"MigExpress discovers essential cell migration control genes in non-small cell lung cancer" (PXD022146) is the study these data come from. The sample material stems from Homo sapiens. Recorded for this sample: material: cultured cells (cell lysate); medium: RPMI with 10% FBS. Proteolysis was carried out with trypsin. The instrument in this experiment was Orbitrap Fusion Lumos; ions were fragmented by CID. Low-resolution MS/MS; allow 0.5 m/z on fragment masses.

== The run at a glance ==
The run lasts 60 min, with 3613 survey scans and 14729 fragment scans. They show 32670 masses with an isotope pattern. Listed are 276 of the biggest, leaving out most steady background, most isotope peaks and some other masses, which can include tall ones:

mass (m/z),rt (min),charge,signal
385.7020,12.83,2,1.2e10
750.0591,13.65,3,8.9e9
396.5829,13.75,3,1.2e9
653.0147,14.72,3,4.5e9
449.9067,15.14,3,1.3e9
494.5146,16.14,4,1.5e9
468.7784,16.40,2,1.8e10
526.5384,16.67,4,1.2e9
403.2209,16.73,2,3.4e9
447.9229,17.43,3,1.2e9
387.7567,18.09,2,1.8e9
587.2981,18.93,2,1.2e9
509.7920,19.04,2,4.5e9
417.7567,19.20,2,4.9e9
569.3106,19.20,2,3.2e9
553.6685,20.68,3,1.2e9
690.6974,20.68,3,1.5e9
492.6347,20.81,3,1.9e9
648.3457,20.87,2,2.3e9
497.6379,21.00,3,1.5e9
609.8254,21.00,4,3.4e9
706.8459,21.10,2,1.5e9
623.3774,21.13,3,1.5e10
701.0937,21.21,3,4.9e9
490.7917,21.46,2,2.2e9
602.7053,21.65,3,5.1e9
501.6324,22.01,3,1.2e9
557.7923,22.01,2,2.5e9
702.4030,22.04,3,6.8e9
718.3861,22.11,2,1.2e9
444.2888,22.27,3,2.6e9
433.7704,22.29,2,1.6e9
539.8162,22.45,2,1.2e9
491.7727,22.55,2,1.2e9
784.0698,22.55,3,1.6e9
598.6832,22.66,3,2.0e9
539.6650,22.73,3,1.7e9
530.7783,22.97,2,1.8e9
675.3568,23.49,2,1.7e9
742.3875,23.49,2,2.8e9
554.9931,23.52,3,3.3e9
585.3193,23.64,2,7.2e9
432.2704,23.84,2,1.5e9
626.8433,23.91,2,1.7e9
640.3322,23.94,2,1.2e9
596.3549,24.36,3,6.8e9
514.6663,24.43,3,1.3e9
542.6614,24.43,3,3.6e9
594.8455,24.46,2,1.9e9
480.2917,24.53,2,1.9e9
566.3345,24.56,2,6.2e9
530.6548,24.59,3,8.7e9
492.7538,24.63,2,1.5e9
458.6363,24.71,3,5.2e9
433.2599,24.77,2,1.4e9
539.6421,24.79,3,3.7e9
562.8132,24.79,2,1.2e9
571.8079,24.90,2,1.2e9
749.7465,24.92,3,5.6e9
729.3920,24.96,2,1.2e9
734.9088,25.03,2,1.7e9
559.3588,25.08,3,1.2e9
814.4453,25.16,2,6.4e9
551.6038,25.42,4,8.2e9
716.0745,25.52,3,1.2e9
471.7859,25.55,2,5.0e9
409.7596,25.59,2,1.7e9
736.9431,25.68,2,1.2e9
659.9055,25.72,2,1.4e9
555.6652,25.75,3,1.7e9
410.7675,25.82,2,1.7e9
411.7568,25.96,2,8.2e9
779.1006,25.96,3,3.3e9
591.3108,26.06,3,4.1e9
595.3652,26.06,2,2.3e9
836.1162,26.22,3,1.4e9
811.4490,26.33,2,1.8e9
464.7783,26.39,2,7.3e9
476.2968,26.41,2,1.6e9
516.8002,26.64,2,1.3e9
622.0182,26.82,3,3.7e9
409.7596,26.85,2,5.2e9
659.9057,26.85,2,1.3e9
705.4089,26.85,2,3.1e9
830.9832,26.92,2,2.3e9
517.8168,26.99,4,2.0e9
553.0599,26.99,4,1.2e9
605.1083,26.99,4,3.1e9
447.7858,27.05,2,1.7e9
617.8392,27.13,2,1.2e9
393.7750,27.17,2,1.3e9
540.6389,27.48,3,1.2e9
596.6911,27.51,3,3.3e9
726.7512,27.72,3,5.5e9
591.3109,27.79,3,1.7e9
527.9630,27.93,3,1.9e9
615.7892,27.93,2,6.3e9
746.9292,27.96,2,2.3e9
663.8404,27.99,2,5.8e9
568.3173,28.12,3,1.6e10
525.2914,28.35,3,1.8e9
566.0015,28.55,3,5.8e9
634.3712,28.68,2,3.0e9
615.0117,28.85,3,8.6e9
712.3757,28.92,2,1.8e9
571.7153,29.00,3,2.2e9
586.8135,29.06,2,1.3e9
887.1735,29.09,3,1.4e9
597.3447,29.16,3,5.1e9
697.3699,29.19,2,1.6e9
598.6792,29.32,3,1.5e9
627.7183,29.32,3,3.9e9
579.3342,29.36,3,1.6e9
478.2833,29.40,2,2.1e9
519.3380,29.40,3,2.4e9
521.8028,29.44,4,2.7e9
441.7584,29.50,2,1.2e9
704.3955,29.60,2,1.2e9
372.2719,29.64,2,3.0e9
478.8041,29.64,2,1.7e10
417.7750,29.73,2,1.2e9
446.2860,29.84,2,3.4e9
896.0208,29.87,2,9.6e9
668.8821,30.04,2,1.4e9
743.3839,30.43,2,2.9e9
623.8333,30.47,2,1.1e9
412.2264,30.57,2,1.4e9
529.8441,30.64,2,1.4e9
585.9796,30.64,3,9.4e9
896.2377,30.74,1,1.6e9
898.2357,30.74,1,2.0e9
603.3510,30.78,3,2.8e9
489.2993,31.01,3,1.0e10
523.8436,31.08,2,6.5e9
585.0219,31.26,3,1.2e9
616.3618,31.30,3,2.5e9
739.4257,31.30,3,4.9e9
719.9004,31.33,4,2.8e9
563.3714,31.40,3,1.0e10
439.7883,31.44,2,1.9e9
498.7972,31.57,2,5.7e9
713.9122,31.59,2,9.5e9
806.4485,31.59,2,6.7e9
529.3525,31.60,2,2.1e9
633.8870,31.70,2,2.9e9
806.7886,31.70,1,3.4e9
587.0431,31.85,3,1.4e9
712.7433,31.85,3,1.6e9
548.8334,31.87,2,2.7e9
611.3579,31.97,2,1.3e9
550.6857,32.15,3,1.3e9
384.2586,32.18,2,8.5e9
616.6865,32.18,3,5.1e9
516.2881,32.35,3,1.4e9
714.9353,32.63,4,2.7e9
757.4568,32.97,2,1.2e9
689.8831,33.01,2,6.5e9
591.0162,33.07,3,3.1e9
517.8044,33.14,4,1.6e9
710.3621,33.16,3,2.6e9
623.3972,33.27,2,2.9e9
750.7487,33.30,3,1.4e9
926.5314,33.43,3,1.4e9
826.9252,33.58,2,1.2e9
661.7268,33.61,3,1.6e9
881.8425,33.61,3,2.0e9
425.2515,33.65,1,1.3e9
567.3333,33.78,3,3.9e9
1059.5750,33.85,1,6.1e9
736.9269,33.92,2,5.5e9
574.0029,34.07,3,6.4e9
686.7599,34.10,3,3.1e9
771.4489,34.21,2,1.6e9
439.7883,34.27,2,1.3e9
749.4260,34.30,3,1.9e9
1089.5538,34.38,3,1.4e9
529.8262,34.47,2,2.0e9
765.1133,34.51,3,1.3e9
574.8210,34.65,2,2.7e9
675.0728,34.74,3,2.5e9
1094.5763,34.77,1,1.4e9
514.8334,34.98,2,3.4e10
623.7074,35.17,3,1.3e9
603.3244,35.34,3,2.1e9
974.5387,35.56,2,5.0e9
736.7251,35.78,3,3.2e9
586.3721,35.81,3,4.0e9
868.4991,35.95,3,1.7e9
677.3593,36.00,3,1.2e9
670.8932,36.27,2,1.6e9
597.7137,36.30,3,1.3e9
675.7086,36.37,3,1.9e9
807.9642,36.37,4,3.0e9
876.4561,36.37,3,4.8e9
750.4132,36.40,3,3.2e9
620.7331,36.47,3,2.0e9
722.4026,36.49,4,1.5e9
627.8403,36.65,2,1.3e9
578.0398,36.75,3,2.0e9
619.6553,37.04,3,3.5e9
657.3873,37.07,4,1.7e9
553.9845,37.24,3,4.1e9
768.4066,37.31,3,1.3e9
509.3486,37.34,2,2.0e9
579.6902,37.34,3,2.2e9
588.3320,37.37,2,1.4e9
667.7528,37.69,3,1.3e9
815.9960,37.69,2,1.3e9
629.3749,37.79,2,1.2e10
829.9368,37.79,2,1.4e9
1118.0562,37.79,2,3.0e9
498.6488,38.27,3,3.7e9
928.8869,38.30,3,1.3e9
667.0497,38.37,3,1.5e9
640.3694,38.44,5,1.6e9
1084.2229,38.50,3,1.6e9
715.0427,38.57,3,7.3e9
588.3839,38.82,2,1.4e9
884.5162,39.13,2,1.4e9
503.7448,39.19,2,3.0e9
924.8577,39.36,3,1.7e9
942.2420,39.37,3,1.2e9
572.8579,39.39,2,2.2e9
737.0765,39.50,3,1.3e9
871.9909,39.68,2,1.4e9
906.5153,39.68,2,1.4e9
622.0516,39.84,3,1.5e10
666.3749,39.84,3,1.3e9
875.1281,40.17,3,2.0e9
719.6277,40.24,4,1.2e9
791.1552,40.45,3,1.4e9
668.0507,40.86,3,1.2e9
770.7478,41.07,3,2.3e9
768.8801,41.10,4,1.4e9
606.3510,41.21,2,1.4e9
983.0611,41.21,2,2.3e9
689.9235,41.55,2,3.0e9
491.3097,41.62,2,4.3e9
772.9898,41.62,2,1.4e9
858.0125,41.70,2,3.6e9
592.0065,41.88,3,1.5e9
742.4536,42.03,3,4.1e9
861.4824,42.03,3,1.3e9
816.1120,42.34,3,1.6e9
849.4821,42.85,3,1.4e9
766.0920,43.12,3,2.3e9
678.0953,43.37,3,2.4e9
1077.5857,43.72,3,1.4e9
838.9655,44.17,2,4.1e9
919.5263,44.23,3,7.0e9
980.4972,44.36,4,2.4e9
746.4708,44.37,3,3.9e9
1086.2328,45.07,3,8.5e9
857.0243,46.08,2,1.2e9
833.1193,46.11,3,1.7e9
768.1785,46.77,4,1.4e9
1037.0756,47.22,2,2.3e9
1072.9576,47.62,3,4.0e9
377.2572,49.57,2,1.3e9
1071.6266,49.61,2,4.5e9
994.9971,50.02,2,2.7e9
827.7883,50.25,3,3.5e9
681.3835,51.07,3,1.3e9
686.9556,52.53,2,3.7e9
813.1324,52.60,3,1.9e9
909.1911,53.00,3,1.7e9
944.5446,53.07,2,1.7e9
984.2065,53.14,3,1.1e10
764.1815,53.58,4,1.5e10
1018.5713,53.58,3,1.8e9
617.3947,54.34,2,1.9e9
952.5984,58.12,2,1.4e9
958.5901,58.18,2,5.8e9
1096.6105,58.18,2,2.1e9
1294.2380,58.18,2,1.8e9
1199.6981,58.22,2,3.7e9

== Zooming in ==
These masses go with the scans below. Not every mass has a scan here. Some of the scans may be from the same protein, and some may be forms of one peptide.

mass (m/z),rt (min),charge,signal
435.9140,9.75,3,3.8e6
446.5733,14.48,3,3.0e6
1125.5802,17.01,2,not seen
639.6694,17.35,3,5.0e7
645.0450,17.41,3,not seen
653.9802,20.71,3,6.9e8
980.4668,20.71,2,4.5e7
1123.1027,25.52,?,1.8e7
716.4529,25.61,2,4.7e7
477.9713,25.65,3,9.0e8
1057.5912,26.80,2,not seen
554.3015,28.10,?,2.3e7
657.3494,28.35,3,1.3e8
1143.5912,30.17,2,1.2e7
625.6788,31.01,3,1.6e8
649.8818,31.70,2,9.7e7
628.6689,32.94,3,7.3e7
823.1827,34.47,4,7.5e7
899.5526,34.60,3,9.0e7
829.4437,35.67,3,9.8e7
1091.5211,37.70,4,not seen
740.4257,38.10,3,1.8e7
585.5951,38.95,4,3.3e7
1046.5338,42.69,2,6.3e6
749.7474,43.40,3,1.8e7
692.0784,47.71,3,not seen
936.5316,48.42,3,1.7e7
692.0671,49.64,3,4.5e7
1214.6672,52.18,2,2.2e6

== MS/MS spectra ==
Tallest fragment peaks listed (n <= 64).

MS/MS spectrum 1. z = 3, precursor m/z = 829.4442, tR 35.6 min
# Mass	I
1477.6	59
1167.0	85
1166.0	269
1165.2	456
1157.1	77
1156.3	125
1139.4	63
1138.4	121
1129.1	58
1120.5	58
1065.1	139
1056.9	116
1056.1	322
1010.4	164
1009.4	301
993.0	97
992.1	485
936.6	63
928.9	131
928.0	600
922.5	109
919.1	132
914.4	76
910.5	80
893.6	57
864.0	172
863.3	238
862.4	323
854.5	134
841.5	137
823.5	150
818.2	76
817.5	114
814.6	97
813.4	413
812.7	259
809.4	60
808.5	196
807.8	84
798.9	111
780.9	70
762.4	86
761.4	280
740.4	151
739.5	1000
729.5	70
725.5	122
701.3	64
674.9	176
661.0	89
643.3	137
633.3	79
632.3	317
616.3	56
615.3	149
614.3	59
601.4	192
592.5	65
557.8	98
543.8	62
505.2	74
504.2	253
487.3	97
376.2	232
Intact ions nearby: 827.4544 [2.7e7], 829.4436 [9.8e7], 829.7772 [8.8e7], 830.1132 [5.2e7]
Interpreted peaks: 376.2 y1 +K[+229.1629], 504.2 y2 +Q, 632.3 y3 +Q, 761.4 y4 +E, 862.4 y5 +T, 1009.4 y6 +F, 1138.4 y7 +E, 922.5 y14^2+, 1065.1 y16^2+ +RE, 910.5 b6, 557.8 b8^2+ +GF, 601.4 b9^2+ +S, 674.9 b10^2+ +F, 1477.6 b11 +E, 739.5 b11^2+, 812.7 b12^2+ +F, 928.0 b14^2+ +TE, 992.1 b15^2+ +Q, 1056.1 b16^2+ +Q, 487.3 y2-17, 614.3 y3-18, 1120.5 y7-18, 854.5 b13-18^2+, 919.1 b14-18^2+, 615.3 a3 or y3-17, 643.3 b3 or y8^2+, 823.5 precursor-18^3+, 633.3 y3 iso1, 762.4 y4 iso1, 1010.4 y6 iso1, 1139.4 y7 iso1
Plausible peptides:
- [+229.1629]-QREPGLGFSFEFTEQQK[+229.1629] (0.99)
Source protein: Medium-chain specific acyl-CoA dehydrogenase, mitochondrial (ACADM, P11310)

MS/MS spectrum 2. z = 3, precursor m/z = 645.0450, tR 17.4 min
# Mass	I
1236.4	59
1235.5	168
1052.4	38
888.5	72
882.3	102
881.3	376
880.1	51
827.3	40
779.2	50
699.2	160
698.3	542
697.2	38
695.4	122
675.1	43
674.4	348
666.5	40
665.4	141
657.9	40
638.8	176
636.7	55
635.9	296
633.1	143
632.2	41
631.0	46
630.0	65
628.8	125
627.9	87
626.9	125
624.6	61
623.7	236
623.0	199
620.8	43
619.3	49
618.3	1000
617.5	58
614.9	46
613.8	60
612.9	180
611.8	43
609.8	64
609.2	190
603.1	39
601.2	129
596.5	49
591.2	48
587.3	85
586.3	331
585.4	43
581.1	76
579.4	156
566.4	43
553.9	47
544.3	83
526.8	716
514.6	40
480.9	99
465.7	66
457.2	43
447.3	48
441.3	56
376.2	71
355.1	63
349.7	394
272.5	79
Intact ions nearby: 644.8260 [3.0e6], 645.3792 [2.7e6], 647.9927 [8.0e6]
Interpreted peaks: 376.2 y1 +K[+229.1629], 447.3 y2 +A, 544.3 y3 +P, 601.2 y4 +G, 698.3 y5 +P, 349.7 y5^2+, 827.3 y6 +E, 1052.4 y8 +PQ, 526.8 y8^2+, 674.4 y11^2+ +PPT, 457.2 b2 +K[+229.1629]V, 586.3 b3 +E, 881.3 b6 +PPT, 441.3 b6^2+, 553.9 b8^2+ +PQ, 1235.5 b9 +E, 618.3 b9^2+, 695.4 b11^2+ +PG, 480.9 b7-18^2+, 609.2 b9-18^2+, 665.4 y11-18^2+ or b4-18, 587.3 b3 iso1, 699.2 y5 iso1, 882.3 b6 iso1, 1236.4 b9 iso1
Plausible peptides:
- K[+229.1629]VEPPTPQEPGPAK[+229.1629] (0.95)
Source protein: Myosin phosphatase Rho-interacting protein (MPRIP, Q6WCQ1)

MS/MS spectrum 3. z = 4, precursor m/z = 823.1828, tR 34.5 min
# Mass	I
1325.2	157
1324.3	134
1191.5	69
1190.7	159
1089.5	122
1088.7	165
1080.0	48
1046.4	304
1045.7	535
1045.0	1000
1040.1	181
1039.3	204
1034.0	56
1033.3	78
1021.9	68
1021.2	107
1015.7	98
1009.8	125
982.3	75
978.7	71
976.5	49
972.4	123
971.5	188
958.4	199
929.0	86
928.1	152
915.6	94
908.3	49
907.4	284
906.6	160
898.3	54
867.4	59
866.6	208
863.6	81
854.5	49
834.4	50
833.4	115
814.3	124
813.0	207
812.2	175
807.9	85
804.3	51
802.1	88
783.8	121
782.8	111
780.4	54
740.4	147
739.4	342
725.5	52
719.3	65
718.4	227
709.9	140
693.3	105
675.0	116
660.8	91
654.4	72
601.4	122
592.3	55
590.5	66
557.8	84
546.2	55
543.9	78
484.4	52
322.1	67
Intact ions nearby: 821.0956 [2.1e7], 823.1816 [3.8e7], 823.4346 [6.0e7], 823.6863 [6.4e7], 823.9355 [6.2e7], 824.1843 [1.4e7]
Compared with scan 1, the neutral mass is about 803.39 Da heavier. The peaks in common include scan 1's b8^2+, b9^2+, b10^2+, b11^2+, b12^2+ and b14^2+. Moved by the same mass, divided by the ion's charge: scan 1's y14^2+ to 1324.3 (y21^2+ here).
Interpreted peaks: 546.2 y5, 693.3 y6 +F, 590.5 y8^2+ +K[+229.1629]E, 654.4 y9^2+ +Q, 718.4 y10^2+ +Q, 833.4 y12^2+ +TE, 907.4 y13^2+ +F, 971.5 y14^2+ +E, 1045.0 y15^2+ +F, 1088.7 y16^2+ +S, 1190.7 y18^2+ +GF, 1324.3 y21^2+ +PGL, 322.1 b3^2+ +[+229.1629]-QRE, 484.4 b7^2+, 557.8 b8^2+ +F, 601.4 b9^2+ +S, 675.0 b10^2+ +F, 739.4 b11^2+ +E, 813.0 b12^2+ +F, 863.6 b13^2+ +T, 928.1 b14^2+ +E, 866.6 b18^3+, 915.6 b19^3+ +F, 958.4 b20^3+ +Q, 1015.7 b22^3+ +AT, 780.4 b5-17, 854.5 b13-18^2+
Plausible peptides:
- [+229.1629]-QREPGLGFSFEFTEQQK[+229.1629]EFQATAR (0.99)
Source protein: Medium-chain specific acyl-CoA dehydrogenase, mitochondrial (ACADM, P11310)

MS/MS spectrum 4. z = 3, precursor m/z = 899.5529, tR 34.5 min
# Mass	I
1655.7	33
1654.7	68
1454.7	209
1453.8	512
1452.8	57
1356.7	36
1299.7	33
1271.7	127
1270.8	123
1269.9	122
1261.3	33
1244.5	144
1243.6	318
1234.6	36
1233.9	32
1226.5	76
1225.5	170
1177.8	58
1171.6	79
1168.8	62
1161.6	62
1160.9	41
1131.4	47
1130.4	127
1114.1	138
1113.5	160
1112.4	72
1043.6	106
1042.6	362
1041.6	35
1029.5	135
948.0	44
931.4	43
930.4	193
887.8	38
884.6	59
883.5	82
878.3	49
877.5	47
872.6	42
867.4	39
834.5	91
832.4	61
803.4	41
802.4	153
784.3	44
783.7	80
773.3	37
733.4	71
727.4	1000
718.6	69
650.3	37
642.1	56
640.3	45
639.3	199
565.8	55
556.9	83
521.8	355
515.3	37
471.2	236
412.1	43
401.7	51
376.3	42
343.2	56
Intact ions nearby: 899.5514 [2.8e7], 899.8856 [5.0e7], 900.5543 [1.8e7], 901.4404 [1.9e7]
Interpreted peaks: 376.3 y1 +K[+229.1629], 733.4 y2 +K[+229.1629], 832.4 y3 +V, 1042.6 y5 +PI, 521.8 y5^2+, 1171.6 y6 +E, 1299.7 y7 +Q, 650.3 y7^2+, 1356.7 y8 +G, 1453.8 y9 +P, 727.4 y9^2+, 834.5 y11^2+ +TL, 556.9 y11^3+, 948.0 y13^2+ +QV, 1114.1 y16^2+ +PAY, 1177.8 y17^2+ +Q, 343.2 b1 +[+229.1629]-L, 471.2 b2 +Q, 639.3 b4 +PA, 802.4 b5 +Y, 930.4 b6 +Q, 1130.4 b8 +VT, 1243.6 b9 +L, 1654.7 b13, 784.3 b5-18, 1112.4 b8-18, 1225.5 b9-18, 867.4 b14-18^2+, 1029.5 b7 or y14^2+, 640.3 b4 iso1, 803.4 b5 iso1, 931.4 b6 iso1, 1043.6 y5 iso1, 1131.4 b8 iso1, 1226.5 b9-18 iso1, 1244.5 b9 iso1, 1454.7 y9 iso1, 1655.7 b13 iso1
Plausible peptides:
- [+229.1629]-LQPAYQVTLPGQEPIVK[+229.1629]K[+229.1629] (0.99)
Source protein: Eukaryotic translation initiation factor 2D (EIF2D, P41214)

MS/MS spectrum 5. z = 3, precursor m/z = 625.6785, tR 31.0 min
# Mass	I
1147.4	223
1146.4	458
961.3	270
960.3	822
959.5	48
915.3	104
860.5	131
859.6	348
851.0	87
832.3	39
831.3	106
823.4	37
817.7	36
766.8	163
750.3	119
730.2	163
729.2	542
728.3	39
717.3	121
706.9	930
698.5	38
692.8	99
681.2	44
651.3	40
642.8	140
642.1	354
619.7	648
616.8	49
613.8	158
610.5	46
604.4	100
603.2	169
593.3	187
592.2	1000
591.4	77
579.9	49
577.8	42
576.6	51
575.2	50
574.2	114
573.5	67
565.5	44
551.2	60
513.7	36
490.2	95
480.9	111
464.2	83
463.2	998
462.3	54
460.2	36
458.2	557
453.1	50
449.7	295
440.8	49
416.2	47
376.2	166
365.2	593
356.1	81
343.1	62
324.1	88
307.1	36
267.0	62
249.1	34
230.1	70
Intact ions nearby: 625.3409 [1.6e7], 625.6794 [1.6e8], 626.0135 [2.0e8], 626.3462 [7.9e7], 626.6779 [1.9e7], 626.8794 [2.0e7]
Interpreted peaks: 376.2 y1 +K[+229.1629], 463.2 y2 +S, 592.2 y3 +E, 729.2 y4 +H, 365.2 y4^2+, 915.3 y5 +W, 458.2 y5^2+, 579.9 y7^2+ +NE, 766.8 y10^2+ +FIN, 343.1 b1 +[+229.1629]-I, 490.2 b2 +F, 603.2 b3 +I, 717.3 b4 +N, 831.3 b5 +N, 416.2 b5^2+, 960.3 b6 +E, 480.9 b6^2+, 1146.4 b7 +W, 642.1 b8^2+ +H, 706.9 b9^2+ +E, 750.3 b10^2+ +S, 513.7 y6-18^2+, 462.3 a2, 449.7 y5-17^2+ or y5-18^2+, 574.2 y3-18 or b7^2+, 619.7 precursor-18^3+, 464.2 y2 iso1, 593.3 y3 iso1, 730.2 y4 iso1, 832.3 b5 iso1, 961.3 b6 iso1, 1147.4 b7 iso1
Plausible peptides:
- [+229.1629]-IFINNEWHESK[+229.1629] (0.99)
Source protein: Retinaldehyde dehydrogenase 3 (ALDH1A3, P47895)

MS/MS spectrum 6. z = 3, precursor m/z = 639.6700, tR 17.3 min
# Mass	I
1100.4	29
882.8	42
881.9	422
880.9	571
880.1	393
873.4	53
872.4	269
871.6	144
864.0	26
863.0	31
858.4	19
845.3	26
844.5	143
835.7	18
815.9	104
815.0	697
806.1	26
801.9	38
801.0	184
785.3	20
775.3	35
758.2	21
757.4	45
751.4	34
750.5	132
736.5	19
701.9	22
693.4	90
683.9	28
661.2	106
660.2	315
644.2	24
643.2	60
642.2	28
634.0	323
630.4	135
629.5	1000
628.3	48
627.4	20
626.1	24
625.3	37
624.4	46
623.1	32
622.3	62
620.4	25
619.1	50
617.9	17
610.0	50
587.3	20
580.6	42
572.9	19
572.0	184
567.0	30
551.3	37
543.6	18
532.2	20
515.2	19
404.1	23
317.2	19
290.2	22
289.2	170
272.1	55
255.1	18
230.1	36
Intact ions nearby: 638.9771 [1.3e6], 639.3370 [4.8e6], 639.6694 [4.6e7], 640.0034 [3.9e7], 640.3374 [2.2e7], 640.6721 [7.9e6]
Interpreted peaks: 532.2 y4, 660.2 y5 +Q, 775.3 y6 +D, 567.0 y7^2+ +K[+229.1629], 683.9 y9^2+ +AY, 801.0 y11^2+ +SF, 317.2 b1 +[+229.1629]-S, 404.1 b2 +S, 551.3 b3 +F, 622.3 b4 +A, 785.3 b5 +Y, 572.0 b6^2+ +K[+229.1629], 629.5 b7^2+ +D, 693.4 b8^2+ +Q, 750.5 b9^2+ +N, 815.0 b10^2+ +E, 872.4 b11^2+ +N, 272.1 y2-17, 642.2 y5-18, 289.2 y2 or a1, 634.0 precursor-18^3+, 623.1 b4 iso1, 661.2 y5 iso1
Plausible peptides:
- [+229.1629]-SSFAYK[+229.1629]DQNENR (0.99)
Source protein: Protein SCAF11 (SCAF11, Q99590)

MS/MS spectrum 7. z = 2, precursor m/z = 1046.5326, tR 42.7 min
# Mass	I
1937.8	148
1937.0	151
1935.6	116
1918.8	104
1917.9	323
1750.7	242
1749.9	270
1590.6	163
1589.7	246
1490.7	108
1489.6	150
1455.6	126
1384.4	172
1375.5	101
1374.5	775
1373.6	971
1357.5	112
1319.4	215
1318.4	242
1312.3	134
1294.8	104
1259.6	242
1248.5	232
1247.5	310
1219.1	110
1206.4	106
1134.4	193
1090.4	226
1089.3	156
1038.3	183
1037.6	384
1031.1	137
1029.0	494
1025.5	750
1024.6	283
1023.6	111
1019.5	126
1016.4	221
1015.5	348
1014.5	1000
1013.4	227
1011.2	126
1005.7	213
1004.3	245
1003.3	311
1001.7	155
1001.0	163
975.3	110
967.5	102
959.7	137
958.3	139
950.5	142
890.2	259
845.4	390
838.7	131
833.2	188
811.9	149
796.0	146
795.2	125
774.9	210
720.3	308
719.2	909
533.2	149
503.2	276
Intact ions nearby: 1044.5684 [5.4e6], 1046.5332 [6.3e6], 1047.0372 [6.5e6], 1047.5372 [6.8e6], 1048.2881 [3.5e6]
Interpreted peaks: 845.4 y7, 958.3 y8 +I, 1089.3 y9 +M, 1259.6 y11 +GI, 1373.6 y12 +N, 1589.7 y14 +TD, 795.2 y14^2+, 503.2 b2 +[+229.1629]-LC[+57.0215], 719.2 b4 +TD, 833.2 b5 +N, 890.2 b6 +G, 1003.3 b7 +I, 1134.4 b8 +M, 1247.5 b9 +I, 1917.9 b15, 975.3 a7, 1037.6 precursor-18^2+, 720.3 b4 iso1, 1004.3 b7 iso1, 1248.5 b9 iso1, 1374.5 y12 iso1, 1590.6 y14 iso1, 1918.8 b15 iso1
Plausible peptides:
- [+229.1629]-LC[+57.0215]TDNGIMIAWNGIER (0.99)
Source protein: tRNA N6-adenosine threonylcarbamoyltransferase, mitochondrial (OSGEPL1, Q9H4B0)

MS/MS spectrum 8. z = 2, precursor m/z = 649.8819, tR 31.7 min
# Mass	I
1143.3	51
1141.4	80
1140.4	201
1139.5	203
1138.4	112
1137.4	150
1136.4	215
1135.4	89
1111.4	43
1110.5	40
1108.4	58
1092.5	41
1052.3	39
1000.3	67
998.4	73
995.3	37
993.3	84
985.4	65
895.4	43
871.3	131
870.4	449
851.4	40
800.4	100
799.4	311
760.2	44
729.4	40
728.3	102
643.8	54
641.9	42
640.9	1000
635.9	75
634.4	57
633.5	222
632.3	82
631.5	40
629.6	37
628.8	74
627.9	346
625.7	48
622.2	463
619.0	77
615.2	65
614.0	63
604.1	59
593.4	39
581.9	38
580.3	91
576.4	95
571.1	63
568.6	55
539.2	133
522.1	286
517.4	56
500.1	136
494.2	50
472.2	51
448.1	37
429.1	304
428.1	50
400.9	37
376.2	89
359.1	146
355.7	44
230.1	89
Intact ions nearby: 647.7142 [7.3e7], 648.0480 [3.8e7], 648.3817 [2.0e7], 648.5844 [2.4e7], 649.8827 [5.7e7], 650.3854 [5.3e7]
Interpreted peaks: 376.2 y1 +K[+229.1629], 539.2 y2 +Y, 799.4 y4 +M[+15.9949]I, 870.4 y5 +A, 998.4 y6 +Q, 429.1 b2 +[+229.1629]-AQ, 760.2 b5 +AM[+15.9949]I, 359.1 y1-17, 522.1 y2-17, 472.2 a3, 895.4 a6, 500.1 b3 or y6^2+, 640.9 precursor-18^2+, 800.4 y4 iso1, 871.3 y5 iso1
Plausible peptides:
- [+229.1629]-AQAM[+15.9949]IYK[+229.1629] (0.90)
Source protein: Probable E3 ubiquitin-protein ligase HERC1 (HERC1, Q15751)

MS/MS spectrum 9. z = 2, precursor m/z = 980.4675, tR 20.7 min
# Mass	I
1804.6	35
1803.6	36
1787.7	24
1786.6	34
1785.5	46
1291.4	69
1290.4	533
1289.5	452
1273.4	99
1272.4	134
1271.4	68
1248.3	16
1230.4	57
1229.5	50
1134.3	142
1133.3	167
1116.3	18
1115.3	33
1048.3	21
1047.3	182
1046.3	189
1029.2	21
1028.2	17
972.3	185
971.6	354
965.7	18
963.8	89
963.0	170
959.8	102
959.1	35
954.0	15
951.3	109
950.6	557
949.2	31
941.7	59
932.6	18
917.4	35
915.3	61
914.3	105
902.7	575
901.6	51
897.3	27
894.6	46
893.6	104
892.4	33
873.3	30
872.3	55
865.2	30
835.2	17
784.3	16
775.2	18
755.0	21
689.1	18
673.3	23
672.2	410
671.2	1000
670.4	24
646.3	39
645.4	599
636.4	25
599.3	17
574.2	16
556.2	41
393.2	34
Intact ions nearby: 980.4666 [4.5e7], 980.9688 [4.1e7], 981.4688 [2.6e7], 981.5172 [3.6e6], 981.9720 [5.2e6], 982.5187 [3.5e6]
Interpreted peaks: 672.2 y6, 892.4 y8 +GY, 949.2 y9 +G, 1046.3 y10 +P, 1289.5 y12 +SR, 645.4 y12^2+, 393.2 b1 +[+229.1629]-Y, 556.2 b2 +Y, 671.2 b3 +D, 914.3 b5 +SR, 893.6 b14^2+, 1029.2 y10-17, 1272.4 y12-17, 897.3 b5-17, 971.6 precursor-18^2+, 972.3 precursor-17^2+, 673.3 y6 iso1, 915.3 b5 iso1, 1273.4 y12-17 iso1
Plausible peptides:
- [+229.1629]-YYDSRPGGYGYGYGR (0.99)
Source protein: RNA-binding protein 3 (RBM3, P98179)

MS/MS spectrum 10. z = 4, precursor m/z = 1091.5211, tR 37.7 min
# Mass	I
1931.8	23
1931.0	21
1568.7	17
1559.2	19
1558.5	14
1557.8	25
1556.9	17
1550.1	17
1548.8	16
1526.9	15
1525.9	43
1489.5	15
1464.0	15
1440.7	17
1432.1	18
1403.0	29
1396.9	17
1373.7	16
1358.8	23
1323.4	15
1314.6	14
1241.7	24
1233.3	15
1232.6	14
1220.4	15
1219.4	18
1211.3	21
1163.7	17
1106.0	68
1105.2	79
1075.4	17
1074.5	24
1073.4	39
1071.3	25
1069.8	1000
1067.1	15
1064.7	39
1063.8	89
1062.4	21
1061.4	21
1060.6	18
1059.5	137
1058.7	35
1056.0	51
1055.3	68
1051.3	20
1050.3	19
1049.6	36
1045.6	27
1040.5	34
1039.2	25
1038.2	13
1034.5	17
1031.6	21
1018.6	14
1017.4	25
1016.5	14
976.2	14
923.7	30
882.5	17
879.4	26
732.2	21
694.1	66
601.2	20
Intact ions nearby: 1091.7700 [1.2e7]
Interpreted peaks: 1040.5 y18^2+, 1241.7 y22^2+, 1358.8 y24^2+ +AY, 1051.3 y28^3+, 601.2 b4, 732.2 b5 +M, 879.4 b6 +F, 1049.6 b8-18
Plausible peptides:
- [+229.1629]-LSGNMFSTGSGNTYAYGVMDSGYRPNLSPEEAYDLGRR as its M+1 isotope (0.85)
Source protein: Proteasome subunit beta type-8 (PSMB8, P28062)

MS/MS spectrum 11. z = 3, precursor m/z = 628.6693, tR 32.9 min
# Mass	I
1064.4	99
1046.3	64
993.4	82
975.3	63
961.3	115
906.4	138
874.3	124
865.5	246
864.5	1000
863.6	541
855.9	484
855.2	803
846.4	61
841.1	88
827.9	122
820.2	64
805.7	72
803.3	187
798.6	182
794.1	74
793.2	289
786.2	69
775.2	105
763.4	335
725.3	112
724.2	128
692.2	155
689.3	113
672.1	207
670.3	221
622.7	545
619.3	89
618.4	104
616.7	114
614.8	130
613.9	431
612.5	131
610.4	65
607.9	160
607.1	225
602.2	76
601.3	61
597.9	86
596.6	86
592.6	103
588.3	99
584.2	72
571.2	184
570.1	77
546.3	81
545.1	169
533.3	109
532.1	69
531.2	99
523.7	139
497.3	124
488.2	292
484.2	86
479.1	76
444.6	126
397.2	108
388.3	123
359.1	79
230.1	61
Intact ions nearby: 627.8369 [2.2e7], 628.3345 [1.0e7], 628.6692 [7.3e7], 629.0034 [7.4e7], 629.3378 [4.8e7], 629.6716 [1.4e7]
Interpreted peaks: 588.3 y5, 689.3 y6 +T, 820.2 y7 +M, 596.6 y11^2+, 670.3 y12^2+ +F, 763.4 y14^2+ +GE, 359.1 b1 +[+229.1629]-E, 545.1 b3 +GE, 692.2 b4 +F, 793.2 b5 +T, 906.4 b6 +L, 993.4 b7 +S, 497.3 b7^2+, 1064.4 b8 +A, 855.2 b14^2+, 484.2 y4-17, 571.2 y5-17, 775.2 b5-18, 488.2 b7-18^2+, 523.7 b8-18^2+, 846.4 b14-18^2+, 622.7 precursor-18^3+, 794.1 b5 iso1
Plausible peptides:
- [+229.1629]-EGEFTLSAMTSGIRR (0.99)
Source protein: Myosin phosphatase Rho-interacting protein (MPRIP, Q6WCQ1)

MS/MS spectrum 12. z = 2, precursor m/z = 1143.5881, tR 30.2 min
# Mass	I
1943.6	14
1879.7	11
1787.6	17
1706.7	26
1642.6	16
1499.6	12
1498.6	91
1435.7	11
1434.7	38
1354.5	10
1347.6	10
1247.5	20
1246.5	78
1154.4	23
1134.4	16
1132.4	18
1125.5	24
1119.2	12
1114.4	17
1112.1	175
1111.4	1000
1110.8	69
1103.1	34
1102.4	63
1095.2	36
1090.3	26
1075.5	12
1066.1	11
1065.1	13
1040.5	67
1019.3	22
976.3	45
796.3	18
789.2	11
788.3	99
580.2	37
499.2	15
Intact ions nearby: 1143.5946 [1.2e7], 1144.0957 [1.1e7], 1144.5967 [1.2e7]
Interpreted peaks: 580.2 y3 +GFK[+229.1629], 796.3 y5 +SE, 1040.5 y7 +PM[+15.9949], 1154.4 y8 +N, 1498.6 y12, 788.3 b6, 1019.3 b9 +SGS, 1132.4 b10 +I, 1246.5 b11 +N, 1706.7 b15, 1114.4 b10-18, 789.2 b6 iso1, 1247.5 b11 iso1, 1499.6 y12 iso1
Plausible peptides:
- [+229.1629]-IGVSSDSGSINPM[+15.9949]SEGFK[+229.1629] (0.99)
Source protein: Nuclear pore complex protein Nup153 (NUP153, P49790)

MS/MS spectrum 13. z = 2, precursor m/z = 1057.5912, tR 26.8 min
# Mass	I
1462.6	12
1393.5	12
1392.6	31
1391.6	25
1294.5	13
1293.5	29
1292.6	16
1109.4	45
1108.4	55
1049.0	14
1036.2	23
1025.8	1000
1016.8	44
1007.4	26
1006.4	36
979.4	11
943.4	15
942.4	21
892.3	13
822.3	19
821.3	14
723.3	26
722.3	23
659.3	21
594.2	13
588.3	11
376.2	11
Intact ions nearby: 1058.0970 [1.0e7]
Interpreted peaks: 376.2 y1 +K[+229.1629], 723.3 y4 +AM[+15.9949]E, 822.3 y5 +V, 1006.4 y7 +AL, 1293.5 y10 +ATD, 1392.6 y11 +V, 594.2 b4, 722.3 b5 +Q, 821.3 b6 +V, 892.3 b7 +A, 1108.4 b9 +TD, 1292.6 b11 +AL, 1391.6 b12 +V, 1462.6 b13 +A, 1007.4 y7 iso1, 1109.4 b9 iso1, 1294.5 y10 iso1, 1393.5 y11 iso1
Plausible peptides:
- [+229.1629]-GLGHQVATDALVAM[+15.9949]EK[+229.1629] (0.99)
Source protein: RNA-splicing ligase RtcB homolog (RTCB, Q9Y3I0)

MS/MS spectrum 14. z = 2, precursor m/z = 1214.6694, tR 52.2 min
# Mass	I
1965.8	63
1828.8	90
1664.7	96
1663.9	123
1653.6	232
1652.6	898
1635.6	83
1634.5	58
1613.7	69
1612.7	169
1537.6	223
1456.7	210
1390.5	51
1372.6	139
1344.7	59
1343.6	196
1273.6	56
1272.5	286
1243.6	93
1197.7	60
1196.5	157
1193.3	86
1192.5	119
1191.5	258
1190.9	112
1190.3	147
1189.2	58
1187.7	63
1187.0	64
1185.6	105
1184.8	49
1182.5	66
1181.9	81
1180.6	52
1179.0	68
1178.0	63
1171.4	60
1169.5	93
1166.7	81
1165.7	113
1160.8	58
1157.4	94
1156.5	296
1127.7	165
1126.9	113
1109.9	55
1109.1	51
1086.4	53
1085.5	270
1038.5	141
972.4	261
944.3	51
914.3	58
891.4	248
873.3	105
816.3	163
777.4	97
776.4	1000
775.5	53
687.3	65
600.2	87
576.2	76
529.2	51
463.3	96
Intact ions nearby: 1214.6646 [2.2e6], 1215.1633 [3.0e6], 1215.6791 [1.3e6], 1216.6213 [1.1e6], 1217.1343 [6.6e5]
Interpreted peaks: 463.3 y2 +SK[+229.1629], 576.2 y3 +L, 776.4 y5 +SL, 891.4 y6 +N[+0.9840], 1038.5 y7 +F, 1185.6 y8 +F, 1272.5 y9 +S, 1343.6 y10 +A, 1456.7 y11 +L, 1612.7 y13 +GV, 1828.8 y15 +SE, 529.2 b3 +[+229.1629]-NNA, 600.2 b4 +A, 687.3 b5 +S, 816.3 b6 +E, 873.3 b7 +G, 972.4 b8 +V, 1085.5 b9 +L, 1156.5 b10 +A, 1243.6 b11 +S, 1390.5 b12 +F, 1537.6 b13 +F, 1652.6 b14 +N[+0.9840], 1965.8 b17 +SLL, 1372.6 b12-18, 1634.5 b14-18, 1635.6 b14-17, 944.3 a8, 777.4 y5 iso1, 1086.4 b9 iso1, 1157.4 b10 iso1, 1273.6 y9 iso1, 1344.7 y10 iso1, 1613.7 y13 iso1, 1653.6 b14 iso1
Plausible peptides:
- [+229.1629]-NNAASEGVLASFFN[+0.9840]SLLSK[+229.1629] (0.98)
Source protein: Cytoplasmic dynein 1 light intermediate chain 2 (DYNC1LI2, O43237)

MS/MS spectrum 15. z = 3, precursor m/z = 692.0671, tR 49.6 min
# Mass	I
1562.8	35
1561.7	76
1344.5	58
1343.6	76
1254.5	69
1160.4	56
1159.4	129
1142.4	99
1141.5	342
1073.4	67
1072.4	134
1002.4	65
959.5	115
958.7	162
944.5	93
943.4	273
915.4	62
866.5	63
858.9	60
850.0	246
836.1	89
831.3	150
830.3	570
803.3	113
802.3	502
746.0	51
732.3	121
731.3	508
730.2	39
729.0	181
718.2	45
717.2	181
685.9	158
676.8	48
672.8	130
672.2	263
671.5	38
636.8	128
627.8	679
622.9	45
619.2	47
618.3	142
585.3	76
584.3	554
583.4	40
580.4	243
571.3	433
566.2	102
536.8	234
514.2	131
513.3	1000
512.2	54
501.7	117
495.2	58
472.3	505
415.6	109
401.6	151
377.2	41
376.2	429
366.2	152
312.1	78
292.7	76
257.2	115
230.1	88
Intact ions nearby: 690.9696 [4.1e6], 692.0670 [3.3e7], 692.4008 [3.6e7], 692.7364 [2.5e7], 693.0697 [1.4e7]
Interpreted peaks: 376.2 y1 +K[+229.1629], 513.3 y2 +H, 257.2 y2^2+, 584.3 y3 +A, 292.7 y3^2+, 731.3 y4 +F, 366.2 y4^2+, 802.3 y5 +A, 401.6 y5^2+, 915.4 y6 +I, 1002.4 y7 +S, 501.7 y7^2+, 622.9 y9^2+ +IE, 729.0 y11^2+ +VL, 866.5 y13^2+ +C[+57.0215]D, 618.3 b3 +[+229.1629]-LC[+57.0215]D, 717.2 b4 +V, 830.3 b5 +L, 943.4 b6 +I, 472.3 b6^2+, 1072.4 b7 +E, 536.8 b7^2+, 1159.4 b8 +S, 580.4 b8^2+, 636.8 b9^2+ +I, 1343.6 b10 +A, 672.2 b10^2+, 746.0 b11^2+ +F, 1561.7 b12 +A, 850.0 b13^2+ +H, 495.2 y2-18, 1141.5 b8-18, 571.3 b8-18^2+, 627.8 b9-18^2+, 415.6 y9^3+ or b5^2+, 566.2 y8^2+ or y3-18, 685.9 precursor-18^3+, 377.2 y1 iso1, 514.2 y2 iso1, 585.3 y3 iso1, 619.2 b3 iso1, 718.2 b4 iso1, 732.3 y4 iso1, 803.3 y5 iso1, 831.3 b5 iso1, 944.5 b6 iso1, 1073.4 b7 iso1, 1142.4 b8-18 iso1, 1160.4 b8 iso1, 1344.5 b10 iso1, 1562.8 b12 iso1
Plausible peptides:
- [+229.1629]-LC[+57.0215]DVLIESIAFAHK[+229.1629] (0.99)
Source protein: Terminal uridylyltransferase 7 (TUT7, Q5VYS8)

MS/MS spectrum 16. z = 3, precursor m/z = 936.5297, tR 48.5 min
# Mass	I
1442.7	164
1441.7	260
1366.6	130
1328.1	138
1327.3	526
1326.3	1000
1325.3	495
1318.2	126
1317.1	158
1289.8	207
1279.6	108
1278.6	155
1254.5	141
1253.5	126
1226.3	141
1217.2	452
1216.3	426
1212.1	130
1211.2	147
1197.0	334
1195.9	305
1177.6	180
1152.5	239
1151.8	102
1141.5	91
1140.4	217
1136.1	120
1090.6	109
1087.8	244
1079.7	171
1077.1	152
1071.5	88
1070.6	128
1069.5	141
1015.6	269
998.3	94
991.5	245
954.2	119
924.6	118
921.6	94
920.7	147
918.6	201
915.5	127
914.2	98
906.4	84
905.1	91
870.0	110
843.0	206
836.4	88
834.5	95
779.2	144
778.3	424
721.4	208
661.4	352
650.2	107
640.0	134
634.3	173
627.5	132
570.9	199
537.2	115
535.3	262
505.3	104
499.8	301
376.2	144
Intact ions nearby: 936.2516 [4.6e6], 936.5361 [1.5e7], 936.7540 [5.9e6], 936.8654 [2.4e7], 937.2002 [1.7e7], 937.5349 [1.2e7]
Interpreted peaks: 376.2 y1 +K[+229.1629], 505.3 y2 +E, 634.3 y3 +E, 991.5 y4 +K[+229.1629], 1090.6 y5 +V, 1177.6 y6 +S, 1278.6 y7 +T, 640.0 y7^2+, 1441.7 y8 +Y, 721.4 y8^2+, 834.5 y10^2+ +LI, 870.0 y11^2+ +A, 1015.6 y14^2+ +YGA, 1079.7 y15^2+ +Q, 1136.1 y16^2+ +L, 1216.3 y17^2+ +C[+57.0215], 537.2 b2 +[+229.1629]-FC[+57.0215], 650.2 b3 +L, 778.3 b4 +Q, 998.3 b6 +YG, 499.8 b6^2+, 1069.5 b7 +A, 1140.4 b8 +A, 1253.5 b9 +L, 627.5 b9^2+, 1366.6 b10 +I, 1087.8 b15^2+, 1152.5 b16^2+ +E, 779.2 b4 iso1, 1141.5 b8 iso1, 1279.6 y7 iso1, 1442.7 y8 iso1
Plausible peptides:
- [+229.1629]-FC[+57.0215]LQYGAALIYTSVK[+229.1629]EEK[+229.1629] (0.99)
Source protein: Cytoplasmic dynein 1 light intermediate chain 2 (DYNC1LI2, O43237)

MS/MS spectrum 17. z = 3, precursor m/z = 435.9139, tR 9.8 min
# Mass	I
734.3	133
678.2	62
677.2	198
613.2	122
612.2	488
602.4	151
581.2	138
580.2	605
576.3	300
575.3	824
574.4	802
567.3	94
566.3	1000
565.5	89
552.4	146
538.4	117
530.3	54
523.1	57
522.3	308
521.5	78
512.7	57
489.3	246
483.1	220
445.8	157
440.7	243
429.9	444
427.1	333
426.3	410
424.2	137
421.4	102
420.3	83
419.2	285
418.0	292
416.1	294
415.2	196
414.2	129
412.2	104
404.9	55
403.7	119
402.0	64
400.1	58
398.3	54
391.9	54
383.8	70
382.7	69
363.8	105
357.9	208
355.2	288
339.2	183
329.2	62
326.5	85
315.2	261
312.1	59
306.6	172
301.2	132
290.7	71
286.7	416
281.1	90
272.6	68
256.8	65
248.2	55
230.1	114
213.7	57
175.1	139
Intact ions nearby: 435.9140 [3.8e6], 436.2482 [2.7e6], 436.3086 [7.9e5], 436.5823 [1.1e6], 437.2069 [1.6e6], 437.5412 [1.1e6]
Interpreted peaks: 175.1 y1 +R, 329.2 y3 +PG, 426.3 y4 +P, 483.1 y5 +G, 580.2 y6 +P, 290.7 y6^2+, 677.2 y7 +P, 339.2 y7^2+, 734.3 y8 +G, 445.8 y9^2+ +R, 416.1 b2 +[+229.1629]-GE, 286.7 b3^2+ +R, 315.2 b4^2+ +G, 363.8 b5^2+ +P, 412.2 b6^2+ +P, 440.7 b7^2+ +G, 489.3 b8^2+ +P, 566.3 b10^2+ +PG, 312.1 y3-17, 612.2 b4-17, 429.9 precursor-18^3+, 581.2 y6 iso1, 613.2 b4-17 iso1, 678.2 y7 iso1
Plausible peptides:
- [+229.1629]-GERGPPGPPGR (0.99)
Source protein: Collagen alpha-2(I) chain (COL1A2, P08123)

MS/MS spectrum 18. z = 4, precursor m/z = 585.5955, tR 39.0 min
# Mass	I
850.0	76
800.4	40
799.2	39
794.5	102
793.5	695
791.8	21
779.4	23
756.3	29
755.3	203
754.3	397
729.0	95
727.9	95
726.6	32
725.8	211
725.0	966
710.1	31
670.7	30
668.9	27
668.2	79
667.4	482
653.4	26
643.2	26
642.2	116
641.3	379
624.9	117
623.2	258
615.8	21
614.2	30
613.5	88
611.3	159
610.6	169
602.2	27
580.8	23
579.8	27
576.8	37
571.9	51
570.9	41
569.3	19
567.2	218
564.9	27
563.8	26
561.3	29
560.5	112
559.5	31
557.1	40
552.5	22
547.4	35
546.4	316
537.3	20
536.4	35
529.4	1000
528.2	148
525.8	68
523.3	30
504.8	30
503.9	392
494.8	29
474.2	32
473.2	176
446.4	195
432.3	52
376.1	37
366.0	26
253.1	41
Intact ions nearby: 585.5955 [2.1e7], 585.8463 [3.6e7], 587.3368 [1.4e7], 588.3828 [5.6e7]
Interpreted peaks: 376.1 y1 +K[+229.1629], 473.2 y2 +P, 546.4 y7^2+, 610.6 y8^2+ +E, 667.4 y9^2+ +I, 725.0 y10^2+ +D, 793.5 y11^2+ +H, 529.4 y11^3+, 850.0 y12^2+ +L, 567.2 y12^3+, 528.2 b4, 641.3 b5 +I, 754.3 b6 +L, 446.4 b7^2+ +H, 503.9 b8^2+ +D, 560.5 b9^2+ +I, 624.9 b10^2+ +E, 653.4 b11^2+ +G, 623.2 b15^3+ or b5-18, 474.2 y2 iso1, 642.2 b5 iso1, 755.3 b6 iso1
Plausible peptides:
- [+229.1629]-AGLGILHDIEGIRYEPK[+229.1629] (0.99)
Source protein: tRNA N6-adenosine threonylcarbamoyltransferase, mitochondrial (OSGEPL1, Q9H4B0)

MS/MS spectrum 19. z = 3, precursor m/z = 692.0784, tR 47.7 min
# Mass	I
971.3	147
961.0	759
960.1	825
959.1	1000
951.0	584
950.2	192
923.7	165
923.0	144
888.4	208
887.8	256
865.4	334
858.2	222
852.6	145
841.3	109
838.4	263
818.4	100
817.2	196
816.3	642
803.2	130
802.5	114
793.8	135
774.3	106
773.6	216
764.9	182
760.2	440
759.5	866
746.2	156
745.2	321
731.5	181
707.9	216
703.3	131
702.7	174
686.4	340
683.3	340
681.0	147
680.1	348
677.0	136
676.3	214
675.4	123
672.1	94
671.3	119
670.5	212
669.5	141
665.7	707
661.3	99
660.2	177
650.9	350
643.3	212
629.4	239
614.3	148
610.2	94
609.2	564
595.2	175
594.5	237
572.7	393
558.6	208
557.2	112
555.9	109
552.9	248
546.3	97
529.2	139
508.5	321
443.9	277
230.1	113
Interpreted peaks: 557.2 y4, 670.5 y5 +L, 865.4 y12^2+, 443.9 b4^2+, 508.5 b5^2+ +E, 572.7 b6^2+ +E, 629.4 b7^2+ +L, 759.5 b9^2+ +FL, 852.6 b10^2+ +W, 951.0 b12^2+ +VP, 686.4 precursor-18^3+
Plausible peptides:
- [+229.1629]-DIK[+229.1629]AEELFLWVPR (0.99)
Source protein: Actin-histidine N-methyltransferase (SETD3, Q86TU7)

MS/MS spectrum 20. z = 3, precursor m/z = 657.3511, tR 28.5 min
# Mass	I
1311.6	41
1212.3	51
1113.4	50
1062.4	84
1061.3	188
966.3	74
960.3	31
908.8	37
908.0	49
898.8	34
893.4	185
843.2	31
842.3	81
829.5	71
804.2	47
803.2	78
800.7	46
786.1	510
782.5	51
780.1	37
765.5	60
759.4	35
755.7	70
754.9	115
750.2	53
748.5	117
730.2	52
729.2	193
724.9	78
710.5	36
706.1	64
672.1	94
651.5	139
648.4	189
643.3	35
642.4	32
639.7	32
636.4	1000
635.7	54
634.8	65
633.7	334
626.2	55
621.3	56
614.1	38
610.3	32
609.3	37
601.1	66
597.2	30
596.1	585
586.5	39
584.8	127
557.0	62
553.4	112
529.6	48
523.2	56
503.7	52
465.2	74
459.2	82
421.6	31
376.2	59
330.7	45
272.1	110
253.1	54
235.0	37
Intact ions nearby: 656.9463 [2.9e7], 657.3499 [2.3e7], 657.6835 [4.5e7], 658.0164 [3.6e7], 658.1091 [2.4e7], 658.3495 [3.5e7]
Interpreted peaks: none made
Plausible peptides: no peptide assigned

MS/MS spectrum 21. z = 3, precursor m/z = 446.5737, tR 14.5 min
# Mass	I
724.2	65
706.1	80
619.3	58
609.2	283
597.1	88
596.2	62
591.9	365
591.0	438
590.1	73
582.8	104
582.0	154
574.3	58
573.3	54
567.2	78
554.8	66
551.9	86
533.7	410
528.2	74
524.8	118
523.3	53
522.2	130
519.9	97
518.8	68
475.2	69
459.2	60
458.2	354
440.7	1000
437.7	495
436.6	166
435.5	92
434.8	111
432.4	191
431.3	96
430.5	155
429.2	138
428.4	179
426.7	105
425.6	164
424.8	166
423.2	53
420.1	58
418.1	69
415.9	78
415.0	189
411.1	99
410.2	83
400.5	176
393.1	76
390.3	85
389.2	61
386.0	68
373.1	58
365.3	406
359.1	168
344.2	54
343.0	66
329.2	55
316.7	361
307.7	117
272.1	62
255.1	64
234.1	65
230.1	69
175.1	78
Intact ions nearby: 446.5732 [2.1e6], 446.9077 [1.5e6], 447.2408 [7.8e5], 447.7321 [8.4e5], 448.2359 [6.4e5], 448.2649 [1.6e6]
Interpreted peaks: 175.1 y1 +R, 272.1 y2 +P, 359.1 y3 +S, 522.2 y4 +Y, 609.2 y5 +S, 724.2 y6 +D, 343.0 b1 +[+229.1629]-I, 458.2 b2 +D, 307.7 b3^2+ +R, 365.3 b4^2+ +D, 533.7 b7^2+ +SYS, 524.8 b7-18^2+, 459.2 b2 iso1, 523.3 y4 iso1
Plausible peptides:
- [+229.1629]-IDRDSYSPR (0.99)
Source protein: Protein SCAF11 (SCAF11, Q99590)

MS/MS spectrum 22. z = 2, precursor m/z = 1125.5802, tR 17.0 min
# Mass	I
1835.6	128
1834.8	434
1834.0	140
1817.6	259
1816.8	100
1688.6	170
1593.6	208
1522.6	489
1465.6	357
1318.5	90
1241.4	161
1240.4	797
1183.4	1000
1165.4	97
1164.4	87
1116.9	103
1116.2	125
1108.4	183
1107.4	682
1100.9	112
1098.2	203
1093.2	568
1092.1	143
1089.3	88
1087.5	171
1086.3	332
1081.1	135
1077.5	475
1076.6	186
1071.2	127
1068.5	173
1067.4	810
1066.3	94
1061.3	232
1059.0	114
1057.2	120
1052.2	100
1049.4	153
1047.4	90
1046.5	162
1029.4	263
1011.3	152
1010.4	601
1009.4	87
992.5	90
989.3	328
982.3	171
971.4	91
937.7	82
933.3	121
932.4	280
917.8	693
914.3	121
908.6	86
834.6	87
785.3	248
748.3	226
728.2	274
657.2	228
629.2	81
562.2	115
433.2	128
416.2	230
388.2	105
Interpreted peaks: 433.2 y2 +GK[+229.1629], 562.2 y3 +E, 748.3 y5 +GE, 932.4 y7 +PS, 989.3 y8 +G, 1086.3 y9 +P, 1183.4 y10 +P, 1240.4 y11 +G, 1465.6 y13 +PQ, 1522.6 y14 +G, 1593.6 y15 +A, 1834.8 y18 +PGS, 917.8 y18^2+, 657.2 b5, 728.2 b6 +A, 785.3 b7 +G, 1010.4 b9 +PQ, 1067.4 b10 +G, 1164.4 b11 +P, 1318.5 b13 +PG, 1688.6 b17, 914.3 y7-18, 971.4 y8-18, 1165.4 y10-18, 1049.4 b10-18, 388.2 a2, 629.2 a5, 416.2 b2 or y2-17, 982.3 y19^2+ or a9, 933.3 y7 iso1, 1011.3 b9 iso1, 1068.5 b10 iso1, 1087.5 y9 iso1, 1241.4 y11 iso1, 1835.6 y18 iso1
Plausible peptides:
- [+229.1629]-GEPGSAGPQGPPGPSGEEGK[+229.1629] (0.99)
Source protein: Collagen alpha-2(I) chain (COL1A2, P08123)

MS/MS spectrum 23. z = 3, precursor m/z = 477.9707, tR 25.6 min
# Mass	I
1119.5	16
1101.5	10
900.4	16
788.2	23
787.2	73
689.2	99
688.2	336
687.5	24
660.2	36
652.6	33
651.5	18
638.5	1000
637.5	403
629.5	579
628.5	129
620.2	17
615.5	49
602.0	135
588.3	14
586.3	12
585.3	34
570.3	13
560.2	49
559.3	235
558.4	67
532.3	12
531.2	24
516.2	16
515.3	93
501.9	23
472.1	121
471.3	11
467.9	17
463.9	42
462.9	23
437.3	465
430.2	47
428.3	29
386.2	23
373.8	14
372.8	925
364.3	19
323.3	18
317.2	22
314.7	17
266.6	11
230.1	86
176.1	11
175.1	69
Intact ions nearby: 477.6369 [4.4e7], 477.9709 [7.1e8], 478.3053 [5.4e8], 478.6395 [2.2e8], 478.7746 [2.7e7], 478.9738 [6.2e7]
Interpreted peaks: 175.1 y1 +R, 372.8 y4^2+ +VIK[+229.1629], 437.3 y5^2+ +E, 501.9 y6^2+ +E, 558.4 y7^2+ +I, 317.2 b1 +[+229.1629]-S, 430.2 b2 +I, 559.3 b3 +E, 688.2 b4 +E, 787.2 b5 +V, 629.5 b7^2+ +IK[+229.1629], 515.3 y2-17, 628.5 y3-17, 428.3 y5-18^2+, 531.2 a3, 472.1 precursor-18^3+, 516.2 y2-17 iso1, 560.2 b3 iso1, 689.2 b4 iso1, 788.2 b5 iso1
Plausible peptides:
- [+229.1629]-SIEEVIK[+229.1629]R (0.99)
Source protein: Retinaldehyde dehydrogenase 3 (ALDH1A3, P47895)

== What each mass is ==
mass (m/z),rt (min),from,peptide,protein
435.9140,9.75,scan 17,[+229.1629]-GERGPPGPPGR,COL1A2
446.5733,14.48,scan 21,[+229.1629]-IDRDSYSPR,SCAF11
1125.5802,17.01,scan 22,[+229.1629]-GEPGSAGPQGPPGPSGEEGK[+229.1629],COL1A2
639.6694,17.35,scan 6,[+229.1629]-SSFAYK[+229.1629]DQNENR,SCAF11
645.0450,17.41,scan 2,K[+229.1629]VEPPTPQEPGPAK[+229.1629],MPRIP
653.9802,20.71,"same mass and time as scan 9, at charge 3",[+229.1629]-YYDSRPGGYGYGYGR,RBM3
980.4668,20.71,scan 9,[+229.1629]-YYDSRPGGYGYGYGR,RBM3
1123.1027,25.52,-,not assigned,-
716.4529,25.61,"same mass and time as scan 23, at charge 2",[+229.1629]-SIEEVIK[+229.1629]R,ALDH1A3
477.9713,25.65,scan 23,[+229.1629]-SIEEVIK[+229.1629]R,ALDH1A3
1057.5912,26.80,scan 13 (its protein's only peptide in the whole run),[+229.1629]-GLGHQVATDALVAM[+15.9949]EK[+229.1629],RTCB (rests on one peptide)
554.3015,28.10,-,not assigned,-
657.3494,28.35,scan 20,not assigned,-
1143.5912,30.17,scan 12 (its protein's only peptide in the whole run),[+229.1629]-IGVSSDSGSINPM[+15.9949]SEGFK[+229.1629],NUP153 (rests on one peptide)
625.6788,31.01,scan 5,[+229.1629]-IFINNEWHESK[+229.1629],ALDH1A3
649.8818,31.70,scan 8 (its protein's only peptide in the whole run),[+229.1629]-AQAM[+15.9949]IYK[+229.1629],HERC1 (rests on one peptide)
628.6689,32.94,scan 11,[+229.1629]-EGEFTLSAMTSGIRR,MPRIP
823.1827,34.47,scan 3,[+229.1629]-QREPGLGFSFEFTEQQK[+229.1629]EFQATAR,ACADM
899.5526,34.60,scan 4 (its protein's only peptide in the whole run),[+229.1629]-LQPAYQVTLPGQEPIVK[+229.1629]K[+229.1629],EIF2D (rests on one peptide)
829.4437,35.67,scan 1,[+229.1629]-QREPGLGFSFEFTEQQK[+229.1629],ACADM
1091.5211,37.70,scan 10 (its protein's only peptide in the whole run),[+229.1629]-LSGNMFSTGSGNTYAYGVMDSGYRPNLSPEEAYDLGRR as its M+1 isotope,PSMB8 (rests on one peptide)
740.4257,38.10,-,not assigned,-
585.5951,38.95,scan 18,[+229.1629]-AGLGILHDIEGIRYEPK[+229.1629],OSGEPL1
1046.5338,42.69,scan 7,[+229.1629]-LC[+57.0215]TDNGIMIAWNGIER,OSGEPL1
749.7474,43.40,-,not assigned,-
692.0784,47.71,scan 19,[+229.1629]-DIK[+229.1629]AEELFLWVPR,SETD3
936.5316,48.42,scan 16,[+229.1629]-FC[+57.0215]LQYGAALIYTSVK[+229.1629]EEK[+229.1629],DYNC1LI2
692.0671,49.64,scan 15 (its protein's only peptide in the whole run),[+229.1629]-LC[+57.0215]DVLIESIAFAHK[+229.1629],TUT7 (rests on one peptide)
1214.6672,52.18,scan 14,[+229.1629]-NNAASEGVLASFFN[+0.9840]SLLSK[+229.1629],DYNC1LI2

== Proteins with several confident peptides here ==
- Scans 1 and 3: 2 peptides of Medium-chain specific acyl-CoA dehydrogenase, mitochondrial (ACADM, P11310). These scans cover residues 30-53 of its 421 residues.
- Scans 2 and 11: 2 peptides of Myosin phosphatase Rho-interacting protein (MPRIP, Q6WCQ1). These scans cover residues 161-174 and 458-472 of its 1025 residues.
- Scans 5 and 23: 2 peptides of Retinaldehyde dehydrogenase 3 (ALDH1A3, P47895). These scans cover residues 34-44 and 424-431 of its 512 residues.
- Scans 6 and 21: 2 peptides of Protein SCAF11 (SCAF11, Q99590). These scans cover residues 957-965 and 1085-1096 of its 1463 residues.
- Scans 7 and 18: 2 peptides of tRNA N6-adenosine threonylcarbamoyltransferase, mitochondrial (OSGEPL1, Q9H4B0). These scans cover residues 355-370 and 373-389 of its 414 residues.
- Scans 14 and 16: 2 peptides of Cytoplasmic dynein 1 light intermediate chain 2 (DYNC1LI2, O43237). These scans cover residues 261-278 and 421-439 of its 492 residues.
- Scans 17 and 22: 2 peptides of Collagen alpha-2(I) chain (COL1A2, P08123). These scans cover residues 42-52 and 361-380 of its 1366 residues.